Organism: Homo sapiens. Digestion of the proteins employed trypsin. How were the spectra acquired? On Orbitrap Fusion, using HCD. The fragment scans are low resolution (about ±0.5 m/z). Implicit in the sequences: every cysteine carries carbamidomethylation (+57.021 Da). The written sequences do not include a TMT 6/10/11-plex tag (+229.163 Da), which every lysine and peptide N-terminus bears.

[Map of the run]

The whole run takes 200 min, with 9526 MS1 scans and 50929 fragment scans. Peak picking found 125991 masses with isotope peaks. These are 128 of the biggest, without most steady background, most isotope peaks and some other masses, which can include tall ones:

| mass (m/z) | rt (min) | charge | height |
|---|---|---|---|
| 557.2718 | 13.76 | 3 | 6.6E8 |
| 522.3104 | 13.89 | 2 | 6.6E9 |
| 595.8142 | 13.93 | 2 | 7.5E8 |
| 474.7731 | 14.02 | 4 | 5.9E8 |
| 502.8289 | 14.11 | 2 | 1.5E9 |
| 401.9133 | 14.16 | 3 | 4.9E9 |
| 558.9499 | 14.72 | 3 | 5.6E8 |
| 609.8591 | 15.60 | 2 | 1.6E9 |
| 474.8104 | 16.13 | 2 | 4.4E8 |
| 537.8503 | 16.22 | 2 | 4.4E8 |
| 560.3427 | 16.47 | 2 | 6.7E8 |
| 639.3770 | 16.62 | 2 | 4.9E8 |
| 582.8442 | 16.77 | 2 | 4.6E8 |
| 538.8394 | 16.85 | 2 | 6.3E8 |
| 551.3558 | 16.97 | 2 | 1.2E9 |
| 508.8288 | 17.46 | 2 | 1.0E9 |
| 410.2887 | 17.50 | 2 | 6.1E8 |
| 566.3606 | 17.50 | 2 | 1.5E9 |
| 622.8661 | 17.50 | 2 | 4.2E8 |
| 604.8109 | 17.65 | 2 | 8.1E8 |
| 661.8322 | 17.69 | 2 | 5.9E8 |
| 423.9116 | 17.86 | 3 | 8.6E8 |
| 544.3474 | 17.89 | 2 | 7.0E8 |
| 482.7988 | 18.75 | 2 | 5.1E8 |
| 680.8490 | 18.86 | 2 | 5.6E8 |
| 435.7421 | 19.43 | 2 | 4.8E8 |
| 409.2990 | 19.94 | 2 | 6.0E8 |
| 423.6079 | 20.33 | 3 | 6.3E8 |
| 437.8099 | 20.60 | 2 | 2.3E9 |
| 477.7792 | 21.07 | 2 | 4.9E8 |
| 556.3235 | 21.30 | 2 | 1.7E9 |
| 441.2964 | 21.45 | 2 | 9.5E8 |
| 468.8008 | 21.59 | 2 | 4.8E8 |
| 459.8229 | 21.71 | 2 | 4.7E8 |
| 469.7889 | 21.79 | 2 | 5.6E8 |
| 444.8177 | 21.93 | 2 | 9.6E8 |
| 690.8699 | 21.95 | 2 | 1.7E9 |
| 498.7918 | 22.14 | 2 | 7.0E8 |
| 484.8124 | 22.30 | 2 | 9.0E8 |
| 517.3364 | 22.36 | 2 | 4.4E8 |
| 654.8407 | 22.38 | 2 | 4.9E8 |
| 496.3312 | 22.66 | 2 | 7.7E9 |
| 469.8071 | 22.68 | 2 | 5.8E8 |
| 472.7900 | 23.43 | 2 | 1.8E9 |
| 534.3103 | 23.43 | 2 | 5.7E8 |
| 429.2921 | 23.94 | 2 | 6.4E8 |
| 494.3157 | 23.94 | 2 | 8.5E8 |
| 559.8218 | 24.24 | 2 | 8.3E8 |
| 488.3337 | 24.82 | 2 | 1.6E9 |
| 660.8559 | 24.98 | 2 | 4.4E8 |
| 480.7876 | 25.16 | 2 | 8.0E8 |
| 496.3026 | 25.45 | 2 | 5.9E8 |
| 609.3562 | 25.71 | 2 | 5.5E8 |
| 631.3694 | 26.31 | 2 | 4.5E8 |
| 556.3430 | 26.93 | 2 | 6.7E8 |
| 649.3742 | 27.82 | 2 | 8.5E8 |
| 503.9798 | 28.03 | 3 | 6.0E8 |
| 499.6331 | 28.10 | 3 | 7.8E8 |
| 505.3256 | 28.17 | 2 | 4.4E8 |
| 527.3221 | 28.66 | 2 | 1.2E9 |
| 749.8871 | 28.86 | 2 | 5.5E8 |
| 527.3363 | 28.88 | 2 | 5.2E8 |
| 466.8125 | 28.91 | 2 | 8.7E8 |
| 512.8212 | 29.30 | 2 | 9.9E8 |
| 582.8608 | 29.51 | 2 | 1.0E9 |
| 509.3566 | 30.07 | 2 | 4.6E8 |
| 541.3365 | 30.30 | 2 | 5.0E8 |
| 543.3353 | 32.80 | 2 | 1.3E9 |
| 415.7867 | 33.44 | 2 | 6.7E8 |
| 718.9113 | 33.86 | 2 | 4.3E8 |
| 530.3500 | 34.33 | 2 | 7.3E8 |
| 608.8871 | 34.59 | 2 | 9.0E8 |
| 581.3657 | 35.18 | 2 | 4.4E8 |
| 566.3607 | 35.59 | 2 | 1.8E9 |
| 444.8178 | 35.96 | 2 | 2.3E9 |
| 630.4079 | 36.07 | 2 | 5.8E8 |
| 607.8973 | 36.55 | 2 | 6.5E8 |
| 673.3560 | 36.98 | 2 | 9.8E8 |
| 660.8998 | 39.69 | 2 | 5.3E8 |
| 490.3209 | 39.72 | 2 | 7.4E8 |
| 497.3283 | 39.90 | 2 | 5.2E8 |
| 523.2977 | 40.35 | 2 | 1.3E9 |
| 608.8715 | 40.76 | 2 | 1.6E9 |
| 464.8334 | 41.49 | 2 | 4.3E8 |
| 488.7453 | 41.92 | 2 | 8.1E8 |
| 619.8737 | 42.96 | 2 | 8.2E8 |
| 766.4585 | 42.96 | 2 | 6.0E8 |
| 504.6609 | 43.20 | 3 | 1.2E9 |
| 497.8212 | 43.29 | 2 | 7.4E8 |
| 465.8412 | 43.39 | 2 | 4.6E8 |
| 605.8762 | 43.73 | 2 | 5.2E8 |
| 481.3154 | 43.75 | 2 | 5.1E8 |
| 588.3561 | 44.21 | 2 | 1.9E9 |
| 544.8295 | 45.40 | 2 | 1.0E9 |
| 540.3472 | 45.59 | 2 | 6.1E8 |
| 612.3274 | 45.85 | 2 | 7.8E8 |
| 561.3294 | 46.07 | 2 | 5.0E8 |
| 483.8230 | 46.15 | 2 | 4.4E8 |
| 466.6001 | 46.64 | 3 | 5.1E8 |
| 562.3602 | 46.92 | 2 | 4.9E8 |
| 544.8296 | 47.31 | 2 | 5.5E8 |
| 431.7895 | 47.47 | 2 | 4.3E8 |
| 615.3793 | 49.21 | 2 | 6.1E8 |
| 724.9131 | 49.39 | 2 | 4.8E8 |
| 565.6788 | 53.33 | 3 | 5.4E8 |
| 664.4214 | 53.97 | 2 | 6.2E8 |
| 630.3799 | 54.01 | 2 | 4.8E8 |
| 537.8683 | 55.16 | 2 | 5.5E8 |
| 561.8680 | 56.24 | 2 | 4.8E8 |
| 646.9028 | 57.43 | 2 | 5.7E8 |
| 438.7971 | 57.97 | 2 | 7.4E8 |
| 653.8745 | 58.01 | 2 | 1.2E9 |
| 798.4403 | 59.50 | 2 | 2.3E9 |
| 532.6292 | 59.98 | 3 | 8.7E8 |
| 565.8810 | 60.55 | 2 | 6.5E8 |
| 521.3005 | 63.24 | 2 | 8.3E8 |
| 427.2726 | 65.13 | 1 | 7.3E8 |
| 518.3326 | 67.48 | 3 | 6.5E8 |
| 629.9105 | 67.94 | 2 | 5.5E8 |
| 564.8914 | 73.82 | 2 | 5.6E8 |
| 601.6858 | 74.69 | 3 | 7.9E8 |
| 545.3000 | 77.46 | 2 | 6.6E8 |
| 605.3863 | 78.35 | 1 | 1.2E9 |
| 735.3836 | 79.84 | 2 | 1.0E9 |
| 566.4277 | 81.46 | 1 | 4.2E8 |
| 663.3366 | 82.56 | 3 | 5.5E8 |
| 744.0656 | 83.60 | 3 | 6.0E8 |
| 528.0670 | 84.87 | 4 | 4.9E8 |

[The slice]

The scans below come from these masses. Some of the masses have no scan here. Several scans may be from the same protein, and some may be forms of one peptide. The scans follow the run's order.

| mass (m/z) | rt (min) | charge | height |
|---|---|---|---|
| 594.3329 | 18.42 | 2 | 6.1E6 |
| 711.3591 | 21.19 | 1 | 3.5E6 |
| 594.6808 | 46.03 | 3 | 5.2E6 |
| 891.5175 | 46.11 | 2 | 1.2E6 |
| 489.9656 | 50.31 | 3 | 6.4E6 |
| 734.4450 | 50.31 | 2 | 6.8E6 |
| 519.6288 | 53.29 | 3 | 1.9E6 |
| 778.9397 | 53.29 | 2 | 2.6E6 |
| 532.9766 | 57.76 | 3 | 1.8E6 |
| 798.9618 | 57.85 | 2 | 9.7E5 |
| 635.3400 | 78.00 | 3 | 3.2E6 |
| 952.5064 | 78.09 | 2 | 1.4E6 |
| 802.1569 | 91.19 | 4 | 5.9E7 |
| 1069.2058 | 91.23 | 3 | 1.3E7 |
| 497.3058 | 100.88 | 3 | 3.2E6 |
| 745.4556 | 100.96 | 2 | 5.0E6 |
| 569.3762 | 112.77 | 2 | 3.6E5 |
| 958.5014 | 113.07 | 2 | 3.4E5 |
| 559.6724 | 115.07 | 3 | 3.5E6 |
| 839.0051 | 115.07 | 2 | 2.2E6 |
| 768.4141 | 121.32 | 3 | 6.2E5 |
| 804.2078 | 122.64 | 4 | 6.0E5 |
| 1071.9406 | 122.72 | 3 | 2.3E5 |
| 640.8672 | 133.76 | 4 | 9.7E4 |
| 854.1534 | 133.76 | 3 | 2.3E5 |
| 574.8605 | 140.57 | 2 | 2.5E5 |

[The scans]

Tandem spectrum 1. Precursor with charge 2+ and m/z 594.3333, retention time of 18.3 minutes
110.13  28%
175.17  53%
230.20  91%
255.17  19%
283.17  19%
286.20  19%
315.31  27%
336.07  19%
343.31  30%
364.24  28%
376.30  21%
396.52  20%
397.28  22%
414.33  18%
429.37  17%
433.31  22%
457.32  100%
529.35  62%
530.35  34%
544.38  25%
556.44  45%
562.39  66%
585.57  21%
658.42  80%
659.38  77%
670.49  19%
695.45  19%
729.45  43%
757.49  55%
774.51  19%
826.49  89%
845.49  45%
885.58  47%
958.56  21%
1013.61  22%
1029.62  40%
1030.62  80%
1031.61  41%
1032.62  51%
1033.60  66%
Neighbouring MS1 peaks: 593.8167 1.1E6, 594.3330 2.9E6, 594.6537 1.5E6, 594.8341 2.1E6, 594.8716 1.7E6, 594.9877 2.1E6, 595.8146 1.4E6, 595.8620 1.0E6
Match: IADEVQQR (almost certain)
Protein: L-2-hydroxyglutarate dehydrogenase, mitochondrial (L2HGDH, Q9H9P8)
Ions assigned:
175.17,y1+
286.20,y2-NH3+
315.31,a1+
343.31,b1+
397.28,b2-NH3+
414.33,b2+
529.35,b3+
530.35,y4+
585.57,parent-H2O++
658.42,b4+
659.38,y5+
757.49,b5+
774.51,y6+
845.49,y7+
885.58,b6+
1013.61,b7+

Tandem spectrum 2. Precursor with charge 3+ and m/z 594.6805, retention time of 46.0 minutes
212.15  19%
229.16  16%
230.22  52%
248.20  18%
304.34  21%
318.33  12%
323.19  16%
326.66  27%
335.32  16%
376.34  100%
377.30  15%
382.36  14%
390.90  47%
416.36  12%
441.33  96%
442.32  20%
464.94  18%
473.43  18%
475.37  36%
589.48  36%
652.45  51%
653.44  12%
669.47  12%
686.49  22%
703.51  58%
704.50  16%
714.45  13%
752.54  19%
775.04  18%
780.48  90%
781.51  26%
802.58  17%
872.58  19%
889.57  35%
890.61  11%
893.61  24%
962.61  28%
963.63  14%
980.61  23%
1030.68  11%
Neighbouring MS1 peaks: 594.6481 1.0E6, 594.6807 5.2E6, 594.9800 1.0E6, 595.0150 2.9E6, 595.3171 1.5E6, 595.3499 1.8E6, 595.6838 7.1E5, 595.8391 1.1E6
Match: PNPNQISVNNVK (almost certain)
Protein: Metastasis-associated protein MTA1 (MTA1, Q13330)
Ions assigned:
376.34,y1+
377.30,y1+ isotope
390.90,b5++
441.33,b2+
442.32,b2+ isotope
475.37,y2+
589.48,y3+
652.45,b4+
653.44,b4+ isotope
686.49,y4-NH3+
703.51,y4+
704.50,y4+ isotope
780.48,b5+
781.51,b5+ isotope
802.58,y5+
872.58,y6-NH3+
889.57,y6+
890.61,y6+ isotope
893.61,b6+
962.61,b7-H2O+
963.63,b7-H2O+ isotope
980.61,b7+

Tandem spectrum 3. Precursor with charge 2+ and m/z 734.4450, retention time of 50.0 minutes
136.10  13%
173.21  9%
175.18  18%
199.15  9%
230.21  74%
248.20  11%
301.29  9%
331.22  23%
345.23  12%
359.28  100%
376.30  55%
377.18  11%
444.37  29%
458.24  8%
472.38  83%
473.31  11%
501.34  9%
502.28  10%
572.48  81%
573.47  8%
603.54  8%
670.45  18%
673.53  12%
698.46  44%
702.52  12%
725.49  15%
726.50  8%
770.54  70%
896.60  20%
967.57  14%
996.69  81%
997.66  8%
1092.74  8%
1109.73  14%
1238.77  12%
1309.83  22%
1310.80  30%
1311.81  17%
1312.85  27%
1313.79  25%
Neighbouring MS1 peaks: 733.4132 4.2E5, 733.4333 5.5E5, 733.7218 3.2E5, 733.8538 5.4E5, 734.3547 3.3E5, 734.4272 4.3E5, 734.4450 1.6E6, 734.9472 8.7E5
Match: ELPEPTPVK (almost certain)
Protein: Bromodomain adjacent to zinc finger domain protein 1A (BAZ1A, Q9NRL2)
Ions assigned:
331.22,a1+
359.28,b1+
376.30,y1+
377.18,y1+ isotope
444.37,a2+
458.24,y2-NH3+
472.38,b2+
473.31,b2+ isotope
572.48,y3+
573.47,y3+ isotope
670.45,a4+
673.53,y4+
698.46,b4+
725.49,parent-H2O++
770.54,y5+
896.60,b6+
996.69,y7+
997.66,y7+ isotope
1092.74,b8+ or y8-NH3+
1109.73,y8+

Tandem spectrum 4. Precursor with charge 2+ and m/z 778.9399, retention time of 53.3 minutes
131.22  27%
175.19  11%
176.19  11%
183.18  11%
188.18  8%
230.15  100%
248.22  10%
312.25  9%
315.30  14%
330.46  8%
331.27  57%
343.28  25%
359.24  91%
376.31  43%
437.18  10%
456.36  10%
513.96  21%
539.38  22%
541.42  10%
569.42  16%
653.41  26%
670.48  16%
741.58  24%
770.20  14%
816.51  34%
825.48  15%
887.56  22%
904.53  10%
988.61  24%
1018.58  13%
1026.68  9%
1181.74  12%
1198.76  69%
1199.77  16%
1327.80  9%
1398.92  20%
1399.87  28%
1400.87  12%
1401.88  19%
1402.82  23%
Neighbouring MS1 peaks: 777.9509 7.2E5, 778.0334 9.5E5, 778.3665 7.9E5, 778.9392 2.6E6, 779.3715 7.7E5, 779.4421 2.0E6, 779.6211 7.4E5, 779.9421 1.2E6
Match: EPLTAYNYK (almost certain)
Protein: Multiple inositol polyphosphate phosphatase 1 (MINPP1, Q9UNW1)
Ions assigned:
331.27,a1+
359.24,b1+
376.31,y1+
456.36,b2+
539.38,y2+
541.42,a3+
569.42,b3+
653.41,y3+
670.48,b4+
741.58,b5+
770.20,parent-H2O++
816.51,y4+
887.56,y5+
904.53,b6+
988.61,y6+
1018.58,b7+
1181.74,b8+ or y8-NH3+
1198.76,y8+
1199.77,y8+ isotope

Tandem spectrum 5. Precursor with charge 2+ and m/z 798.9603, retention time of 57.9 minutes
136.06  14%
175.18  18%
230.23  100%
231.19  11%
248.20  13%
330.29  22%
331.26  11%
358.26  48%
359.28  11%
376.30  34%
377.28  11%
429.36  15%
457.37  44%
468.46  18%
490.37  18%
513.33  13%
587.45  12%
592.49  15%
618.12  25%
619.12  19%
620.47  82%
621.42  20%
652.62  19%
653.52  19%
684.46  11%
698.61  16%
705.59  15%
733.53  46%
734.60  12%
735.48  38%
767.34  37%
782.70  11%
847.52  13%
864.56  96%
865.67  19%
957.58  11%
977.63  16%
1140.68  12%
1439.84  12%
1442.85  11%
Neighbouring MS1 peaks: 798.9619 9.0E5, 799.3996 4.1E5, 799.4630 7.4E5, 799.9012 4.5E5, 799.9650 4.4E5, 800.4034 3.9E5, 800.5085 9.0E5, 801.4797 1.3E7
Match: QVYIPNYNK (almost certain)
Protein: Metastasis-associated protein MTA1 (MTA1, Q13330)
Ions assigned:
136.06,Y immonium
330.29,a1+
358.26,b1+
376.30,y1+
377.28,y1+ isotope
429.36,a2+
457.37,b2+
490.37,y2+
592.49,a3+
620.47,b3+
621.42,b3+ isotope
653.52,y3+
733.53,b4+
734.60,b4+ isotope
767.34,y4+
847.52,y5-NH3+
864.56,y5+
865.67,y5+ isotope
977.63,y6+
1140.68,y7+

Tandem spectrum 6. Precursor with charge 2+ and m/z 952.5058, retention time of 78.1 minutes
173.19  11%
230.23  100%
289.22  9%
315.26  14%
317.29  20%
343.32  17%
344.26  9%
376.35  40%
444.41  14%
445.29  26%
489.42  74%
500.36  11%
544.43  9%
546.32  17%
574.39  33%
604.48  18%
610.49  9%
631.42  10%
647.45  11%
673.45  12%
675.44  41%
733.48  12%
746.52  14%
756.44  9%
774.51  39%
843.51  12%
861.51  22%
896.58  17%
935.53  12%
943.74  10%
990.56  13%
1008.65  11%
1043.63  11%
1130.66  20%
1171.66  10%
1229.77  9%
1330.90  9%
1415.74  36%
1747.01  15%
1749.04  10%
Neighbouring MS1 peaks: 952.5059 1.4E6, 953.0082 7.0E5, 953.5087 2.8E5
Match: SQETVSFYEDLK (almost certain)
Protein: Multiple inositol polyphosphate phosphatase 1 (MINPP1, Q9UNW1)
Ions assigned:
289.22,a1+
317.29,b1+
376.35,y1+
445.29,b2+
489.42,y2+
546.32,a3+
574.39,b3+
604.48,y3+
647.45,a4+
675.44,b4+
733.48,y4+
746.52,a5+
756.44,b5-H2O+
774.51,b5+
843.51,b6-H2O+
861.51,b6+
896.58,y5+
943.74,parent-H2O++
990.56,b7-H2O+
1008.65,b7+
1043.63,y6+
1130.66,y7+
1171.66,b8+
1229.77,y8+
1330.90,y9+
1415.74,b10+

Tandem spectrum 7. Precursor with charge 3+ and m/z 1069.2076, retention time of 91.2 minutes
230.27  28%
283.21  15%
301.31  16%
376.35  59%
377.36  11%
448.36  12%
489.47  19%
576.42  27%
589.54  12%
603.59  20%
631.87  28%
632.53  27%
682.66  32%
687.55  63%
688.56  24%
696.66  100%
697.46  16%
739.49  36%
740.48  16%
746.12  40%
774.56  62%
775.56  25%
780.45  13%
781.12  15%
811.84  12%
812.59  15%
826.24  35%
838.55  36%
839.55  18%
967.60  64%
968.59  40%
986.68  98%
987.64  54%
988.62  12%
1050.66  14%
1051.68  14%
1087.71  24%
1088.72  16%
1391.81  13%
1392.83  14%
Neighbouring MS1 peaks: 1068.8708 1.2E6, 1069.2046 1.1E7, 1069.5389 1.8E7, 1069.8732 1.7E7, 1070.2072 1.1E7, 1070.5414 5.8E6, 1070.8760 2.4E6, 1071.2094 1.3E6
Match: AFQYVETHGEVCPANWTPDSPTIK (almost certain)
Protein: Thioredoxin-dependent peroxide reductase, mitochondrial (PRDX3, P30048)
Ions assigned:
301.31,b1+
376.35,y1+
377.36,y1+ isotope
448.36,b2+
489.47,y2+
576.42,b3+
603.59,b8++
631.87,b9++
687.55,y4+
688.56,y4+ isotope
696.66,b10++
739.49,b4+
740.48,b4+ isotope
746.12,b11++
774.56,y5+
775.56,y5+ isotope
826.24,b12++
838.55,b5+
839.55,b5+ isotope
967.60,b6+
968.59,b6+ isotope
986.68,y7+
987.64,y7+ isotope
1050.66,b7-H2O+
1087.71,y8+
1088.72,y8+ isotope
1391.81,b10+
1392.83,b10+ isotope

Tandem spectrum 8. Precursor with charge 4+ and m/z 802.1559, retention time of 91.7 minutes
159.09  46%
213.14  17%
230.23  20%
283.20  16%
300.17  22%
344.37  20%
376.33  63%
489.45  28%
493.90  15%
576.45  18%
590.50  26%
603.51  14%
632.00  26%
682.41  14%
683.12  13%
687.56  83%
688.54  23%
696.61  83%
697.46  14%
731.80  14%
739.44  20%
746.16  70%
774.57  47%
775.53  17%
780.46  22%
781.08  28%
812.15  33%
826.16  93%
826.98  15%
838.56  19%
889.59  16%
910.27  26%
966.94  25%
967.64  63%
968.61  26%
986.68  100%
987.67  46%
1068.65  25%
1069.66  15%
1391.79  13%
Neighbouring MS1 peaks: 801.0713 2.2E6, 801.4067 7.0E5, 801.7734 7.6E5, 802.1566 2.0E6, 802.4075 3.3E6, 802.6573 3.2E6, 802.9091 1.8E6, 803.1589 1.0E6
The same neutral mass as scan 7, in a different charge state. Shared peaks include that scan's b10++, b11++, b12++, y1+, y2+, y4+, y5+ and y7+.
Match: AFQYVETHGEVCPANWTPDSPTIK (almost certain)
Protein: Thioredoxin-dependent peroxide reductase, mitochondrial (PRDX3, P30048)
Ions assigned:
159.09,W immonium
344.37,y4++
376.33,y1+
489.45,y2+
493.90,y7++
576.45,b3+
590.50,y3+
603.51,b8++
632.00,b9++
687.56,y4+
688.54,y4+ isotope
696.61,b10++
739.44,b4+
746.16,b11++
774.57,y5+
775.53,y5+ isotope
826.16,b12++
838.56,b5+
889.59,y6+
910.27,b14++
966.94,b15++
967.64,b6+
986.68,y7+
987.67,y7+ isotope
1068.65,b7+
1391.79,b10+

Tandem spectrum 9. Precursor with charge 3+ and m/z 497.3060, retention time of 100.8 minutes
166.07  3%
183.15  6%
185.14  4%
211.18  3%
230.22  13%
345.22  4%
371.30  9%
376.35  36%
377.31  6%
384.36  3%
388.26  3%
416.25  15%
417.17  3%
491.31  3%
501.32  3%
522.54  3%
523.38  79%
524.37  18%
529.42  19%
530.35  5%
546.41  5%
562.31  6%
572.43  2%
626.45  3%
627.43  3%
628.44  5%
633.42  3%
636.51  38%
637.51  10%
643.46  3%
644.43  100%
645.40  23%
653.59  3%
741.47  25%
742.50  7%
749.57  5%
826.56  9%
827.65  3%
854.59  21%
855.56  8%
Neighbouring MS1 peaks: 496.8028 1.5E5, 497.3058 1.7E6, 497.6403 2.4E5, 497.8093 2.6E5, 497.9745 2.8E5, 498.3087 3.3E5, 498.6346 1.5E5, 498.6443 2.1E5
Match: DAIDPLLFK (almost certain)
Protein: Bromodomain adjacent to zinc finger domain protein 1A (BAZ1A, Q9NRL2)
Ions assigned:
345.22,b1+
371.30,b5++
376.35,y1+
377.31,y1+ isotope
388.26,a2+
416.25,b2+
417.17,b2+ isotope
501.32,a3+
523.38,y2+
524.37,y2+ isotope
529.42,b3+
530.35,b3+ isotope
626.45,b4-H2O+
636.51,y3+
637.51,y3+ isotope
644.43,b4+
645.40,b4+ isotope
741.47,b5+
742.50,b5+ isotope
749.57,y4+
826.56,a6+
854.59,b6+
855.56,b6+ isotope

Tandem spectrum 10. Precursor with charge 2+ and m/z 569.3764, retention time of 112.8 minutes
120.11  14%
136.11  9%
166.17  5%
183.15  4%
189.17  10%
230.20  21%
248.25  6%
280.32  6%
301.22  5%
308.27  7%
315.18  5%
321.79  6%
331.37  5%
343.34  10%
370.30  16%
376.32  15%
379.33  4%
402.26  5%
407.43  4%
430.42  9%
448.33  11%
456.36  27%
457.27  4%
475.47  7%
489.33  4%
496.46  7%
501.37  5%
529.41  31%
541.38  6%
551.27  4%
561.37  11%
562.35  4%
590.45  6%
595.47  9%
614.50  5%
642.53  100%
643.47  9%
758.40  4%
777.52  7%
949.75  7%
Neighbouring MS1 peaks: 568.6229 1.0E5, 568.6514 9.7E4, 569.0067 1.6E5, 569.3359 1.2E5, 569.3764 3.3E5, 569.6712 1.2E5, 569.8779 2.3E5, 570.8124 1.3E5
Match: TVVLPPIVA (almost certain)
Protein: Zinc finger CCCH domain-containing protein 11A (ZC3H11A, O75152) (or a close relative)
Ions assigned:
189.17,y2+
331.37,b1+
402.26,a2+
430.42,b2+
496.46,y5+
501.37,a3+
529.41,b3+
614.50,a4+
642.53,b4+
643.47,b4+ isotope
949.75,b7+

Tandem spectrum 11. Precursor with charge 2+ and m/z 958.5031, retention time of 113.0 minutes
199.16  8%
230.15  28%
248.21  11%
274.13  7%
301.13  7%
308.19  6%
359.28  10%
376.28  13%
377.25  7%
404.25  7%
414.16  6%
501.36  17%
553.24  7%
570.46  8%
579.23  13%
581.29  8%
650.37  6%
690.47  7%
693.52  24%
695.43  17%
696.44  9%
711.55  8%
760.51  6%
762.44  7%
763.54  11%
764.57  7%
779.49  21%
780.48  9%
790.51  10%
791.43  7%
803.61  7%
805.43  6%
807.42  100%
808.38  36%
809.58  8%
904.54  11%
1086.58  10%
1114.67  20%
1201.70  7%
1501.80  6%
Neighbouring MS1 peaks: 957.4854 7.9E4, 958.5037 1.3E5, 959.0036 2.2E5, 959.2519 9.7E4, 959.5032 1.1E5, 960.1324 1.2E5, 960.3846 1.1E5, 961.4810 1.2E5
Match: EGYNNPPISGENLIGL (almost certain)
Protein: General transcription factor 3C polypeptide 5 (GTF3C5, Q9Y5Q8)
Ions assigned:
359.28,b1+
579.23,b3+
693.52,b4+
779.49,a5+
790.51,b5-NH3+
807.42,b5+
808.38,b5+ isotope
904.54,b6+
1086.58,a8+
1114.67,b8+
1201.70,b9+
1501.80,b12+

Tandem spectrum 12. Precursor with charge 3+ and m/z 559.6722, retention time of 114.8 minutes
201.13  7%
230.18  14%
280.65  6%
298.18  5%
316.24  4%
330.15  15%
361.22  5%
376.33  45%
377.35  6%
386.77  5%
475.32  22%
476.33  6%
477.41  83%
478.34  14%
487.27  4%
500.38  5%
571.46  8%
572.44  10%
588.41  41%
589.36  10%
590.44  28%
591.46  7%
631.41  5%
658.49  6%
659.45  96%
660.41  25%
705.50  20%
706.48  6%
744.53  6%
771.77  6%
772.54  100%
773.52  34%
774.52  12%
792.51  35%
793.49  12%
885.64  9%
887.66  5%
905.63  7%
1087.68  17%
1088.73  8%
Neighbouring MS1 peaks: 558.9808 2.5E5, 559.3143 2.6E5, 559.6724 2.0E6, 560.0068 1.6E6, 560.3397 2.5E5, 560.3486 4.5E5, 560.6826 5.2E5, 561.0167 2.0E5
Match: MNIALLSDLTK (almost certain)
Protein: Thioredoxin-dependent peroxide reductase, mitochondrial (PRDX3, P30048)
Ions assigned:
361.22,b1+
376.33,y1+
377.35,y1+ isotope
386.77,b5++
475.32,b2+
476.33,b2+ isotope
477.41,y2+
478.34,y2+ isotope
571.46,b3-NH3+
572.44,y3-H2O+
588.41,b3+
589.36,b3+ isotope
590.44,y3+
591.46,y3+ isotope
631.41,a4+
659.45,b4+
660.41,b4+ isotope
705.50,y4+
706.48,y4+ isotope
772.54,b5+
773.52,b5+ isotope
792.51,y5+
793.49,y5+ isotope
885.64,b6+
887.66,y6-H2O+
905.63,y6+
1087.68,b8+
1088.73,b8+ isotope

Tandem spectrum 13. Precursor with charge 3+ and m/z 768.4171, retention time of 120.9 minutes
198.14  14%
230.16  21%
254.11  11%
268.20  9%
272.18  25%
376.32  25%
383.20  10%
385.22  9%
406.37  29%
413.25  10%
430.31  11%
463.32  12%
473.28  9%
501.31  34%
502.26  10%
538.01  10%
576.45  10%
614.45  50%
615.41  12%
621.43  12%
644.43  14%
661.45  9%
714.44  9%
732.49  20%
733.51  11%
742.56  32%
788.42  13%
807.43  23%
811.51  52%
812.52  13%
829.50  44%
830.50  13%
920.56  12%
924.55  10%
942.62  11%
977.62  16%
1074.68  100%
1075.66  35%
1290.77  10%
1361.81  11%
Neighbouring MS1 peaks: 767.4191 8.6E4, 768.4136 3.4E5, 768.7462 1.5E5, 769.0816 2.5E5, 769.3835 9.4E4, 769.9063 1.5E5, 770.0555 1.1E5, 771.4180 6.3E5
Match: AEALQSIATDPGLYQMLPR (almost certain)
Protein: Transcription initiation factor TFIID subunit 6 (TAF6, P49848)
Ions assigned:
272.18,y2+
385.22,y3+
430.31,b2+
473.28,a3+
501.31,b3+
502.26,b3+ isotope
538.01,y9++
614.45,b4+
644.43,y5+
742.56,b5+
807.43,y6+
811.51,b6-H2O+
829.50,b6+
920.56,y7+
924.55,b7-H2O+
942.62,b7+
977.62,y8+
1074.68,y9+
1075.66,y9+ isotope
1290.77,y11+
1361.81,y12+

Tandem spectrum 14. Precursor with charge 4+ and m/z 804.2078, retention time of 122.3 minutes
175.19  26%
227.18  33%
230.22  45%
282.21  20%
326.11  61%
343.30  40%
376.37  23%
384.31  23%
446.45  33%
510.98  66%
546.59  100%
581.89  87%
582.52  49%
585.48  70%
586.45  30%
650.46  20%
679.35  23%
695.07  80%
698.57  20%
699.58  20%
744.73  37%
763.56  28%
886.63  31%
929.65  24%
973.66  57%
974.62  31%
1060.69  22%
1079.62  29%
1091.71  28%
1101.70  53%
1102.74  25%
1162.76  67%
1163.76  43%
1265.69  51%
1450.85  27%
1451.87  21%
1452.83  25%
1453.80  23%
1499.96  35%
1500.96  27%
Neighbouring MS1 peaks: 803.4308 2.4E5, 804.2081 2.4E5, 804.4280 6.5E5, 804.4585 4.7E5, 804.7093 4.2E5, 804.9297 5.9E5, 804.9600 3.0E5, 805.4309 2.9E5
Match: VLHALQEAAPEVVQPTTVQSSTIPSLLR (almost certain)
Protein: Probable ATP-dependent RNA helicase DDX28 (DDX28, Q9NUL7)
Ions assigned:
175.19,y1+
326.11,b4++
384.31,y3-NH3+
446.45,b6++
510.98,b7++
546.59,b8++
581.89,b9++
585.48,y5+
586.45,y5+ isotope
650.46,b4+
695.07,b11++
698.57,y6+
744.73,b12++
763.56,b5+
886.63,y8+
973.66,y9+
974.62,y9+ isotope
1091.71,b8+
1101.70,y10+
1102.74,y10+ isotope
1162.76,b9+
1163.76,b9+ isotope
1499.96,y14+
1500.96,y14+ isotope

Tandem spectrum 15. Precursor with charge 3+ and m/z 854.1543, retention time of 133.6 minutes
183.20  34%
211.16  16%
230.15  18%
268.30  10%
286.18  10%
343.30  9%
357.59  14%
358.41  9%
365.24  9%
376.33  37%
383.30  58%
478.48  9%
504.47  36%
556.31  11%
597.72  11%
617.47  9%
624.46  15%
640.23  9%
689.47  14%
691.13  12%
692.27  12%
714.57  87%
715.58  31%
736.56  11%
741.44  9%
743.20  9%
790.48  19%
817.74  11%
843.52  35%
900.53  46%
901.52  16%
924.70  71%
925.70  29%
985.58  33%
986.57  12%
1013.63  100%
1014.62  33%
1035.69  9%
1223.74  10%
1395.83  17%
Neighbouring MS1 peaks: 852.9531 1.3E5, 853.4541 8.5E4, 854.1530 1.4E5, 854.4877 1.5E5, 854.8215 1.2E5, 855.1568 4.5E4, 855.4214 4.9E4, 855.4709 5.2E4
Match: YFTSDGLPIGDLQPLPIQK (almost certain)
Protein: Mdm2-binding protein (MTBP, Q96DY7)
Ions assigned:
376.33,y1+
504.47,y2+
617.47,y3+
624.46,b3-NH3+
689.47,b11-H2O++
714.57,y4+
715.58,y4+ isotope
843.52,b5+
900.53,b6+
901.52,b6+ isotope
924.70,y6+
925.70,y6+ isotope
985.58,a7+
1013.63,b7+
1014.62,b7+ isotope
1035.69,y7-NH3+
1223.74,b9+
1395.83,b11+

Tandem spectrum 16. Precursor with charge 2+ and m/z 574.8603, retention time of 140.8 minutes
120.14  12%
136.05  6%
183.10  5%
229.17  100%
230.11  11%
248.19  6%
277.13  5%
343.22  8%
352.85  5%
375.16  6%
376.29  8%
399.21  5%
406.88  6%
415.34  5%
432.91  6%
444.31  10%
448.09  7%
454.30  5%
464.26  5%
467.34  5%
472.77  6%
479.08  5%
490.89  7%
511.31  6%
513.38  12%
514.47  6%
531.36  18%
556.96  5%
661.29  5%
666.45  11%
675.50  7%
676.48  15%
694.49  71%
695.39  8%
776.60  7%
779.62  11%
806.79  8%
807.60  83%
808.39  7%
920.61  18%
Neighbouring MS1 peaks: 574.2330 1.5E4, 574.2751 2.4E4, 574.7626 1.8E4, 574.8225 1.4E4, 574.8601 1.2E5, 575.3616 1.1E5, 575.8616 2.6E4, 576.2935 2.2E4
Match: TLSYLLPL (about even) / TLSYIIPI (about even)
Leucine and isoleucine cannot be told apart here.
Protein: Probable ATP-dependent RNA helicase DDX28 (DDX28, Q9NUL7) (or a close relative)
Ions assigned for the first candidate:
136.05,Y immonium
229.17,y2+
444.31,b2+
513.38,b3-H2O+
531.36,b3+
666.45,a4+
676.48,b4-H2O+
694.49,b4+
695.39,b4+ isotope
779.62,a5+
807.60,b5+
920.61,b6+

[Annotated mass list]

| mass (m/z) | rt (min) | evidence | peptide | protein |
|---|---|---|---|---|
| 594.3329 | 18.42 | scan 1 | IADEVQQR | L2HGDH |
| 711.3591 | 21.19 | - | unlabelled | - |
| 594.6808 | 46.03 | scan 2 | PNPNQISVNNVK | MTA1 |
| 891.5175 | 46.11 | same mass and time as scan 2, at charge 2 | PNPNQISVNNVK | MTA1 |
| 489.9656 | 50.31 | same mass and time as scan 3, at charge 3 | ELPEPTPVK | BAZ1A |
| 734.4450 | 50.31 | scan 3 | ELPEPTPVK | BAZ1A |
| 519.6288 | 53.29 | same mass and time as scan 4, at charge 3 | EPLTAYNYK | MINPP1 |
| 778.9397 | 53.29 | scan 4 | EPLTAYNYK | MINPP1 |
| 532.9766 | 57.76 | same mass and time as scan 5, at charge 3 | QVYIPNYNK | MTA1 |
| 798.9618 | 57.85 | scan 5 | QVYIPNYNK | MTA1 |
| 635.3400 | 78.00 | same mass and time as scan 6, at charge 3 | SQETVSFYEDLK | MINPP1 |
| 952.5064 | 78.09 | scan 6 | SQETVSFYEDLK | MINPP1 |
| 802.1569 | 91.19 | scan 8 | AFQYVETHGEVCPANWTPDSPTIK | PRDX3 |
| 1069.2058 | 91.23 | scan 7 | AFQYVETHGEVCPANWTPDSPTIK | PRDX3 |
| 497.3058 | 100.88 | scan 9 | DAIDPLLFK | BAZ1A |
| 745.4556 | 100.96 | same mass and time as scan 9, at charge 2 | DAIDPLLFK | BAZ1A |
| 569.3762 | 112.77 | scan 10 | TVVLPPIVA | ZC3H11A (or a close relative) |
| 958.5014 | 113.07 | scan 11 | EGYNNPPISGENLIGL | GTF3C5 |
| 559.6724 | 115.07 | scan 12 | MNIALLSDLTK | PRDX3 |
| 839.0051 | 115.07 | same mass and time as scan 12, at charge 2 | MNIALLSDLTK | PRDX3 |
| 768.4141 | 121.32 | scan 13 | AEALQSIATDPGLYQMLPR | TAF6 |
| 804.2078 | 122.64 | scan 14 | VLHALQEAAPEVVQPTTVQSSTIPSLLR | DDX28 |
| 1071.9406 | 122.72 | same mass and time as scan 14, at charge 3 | VLHALQEAAPEVVQPTTVQSSTIPSLLR | DDX28 |
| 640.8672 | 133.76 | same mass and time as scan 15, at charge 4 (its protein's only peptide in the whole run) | YFTSDGLPIGDLQPLPIQK | MTBP (rests on one peptide) |
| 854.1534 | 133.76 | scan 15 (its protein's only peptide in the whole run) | YFTSDGLPIGDLQPLPIQK | MTBP (rests on one peptide) |
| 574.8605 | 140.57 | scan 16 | TLSYLLPL (I or L uncertain) | DDX28 (or a close relative) |

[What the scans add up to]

- Scans 2 and 5: 2 peptides of Metastasis-associated protein MTA1 (MTA1, Q13330). These scans cover residues 353-373 of its 715 residues.
- Scans 3 and 9: 2 peptides of Bromodomain adjacent to zinc finger domain protein 1A (BAZ1A, Q9NRL2). These scans cover residues 183-191 and 409-417 of its 1556 residues.
- Scans 4 and 6: 2 peptides of Multiple inositol polyphosphate phosphatase 1 (MINPP1, Q9UNW1). These scans cover residues 388-396 and 448-459 of its 487 residues.
- Scans 7, 8 and 12: 2 peptides of Thioredoxin-dependent peroxide reductase, mitochondrial (PRDX3, P30048). These scans cover residues 156-166 and 218-241 of its 256 residues.
- Scans 14 and 16: 2 peptides of Probable ATP-dependent RNA helicase DDX28 (DDX28, Q9NUL7). These scans cover residues 137-164 and 179-186 of its 540 residues. 1 of the peptides could also come from a close relative.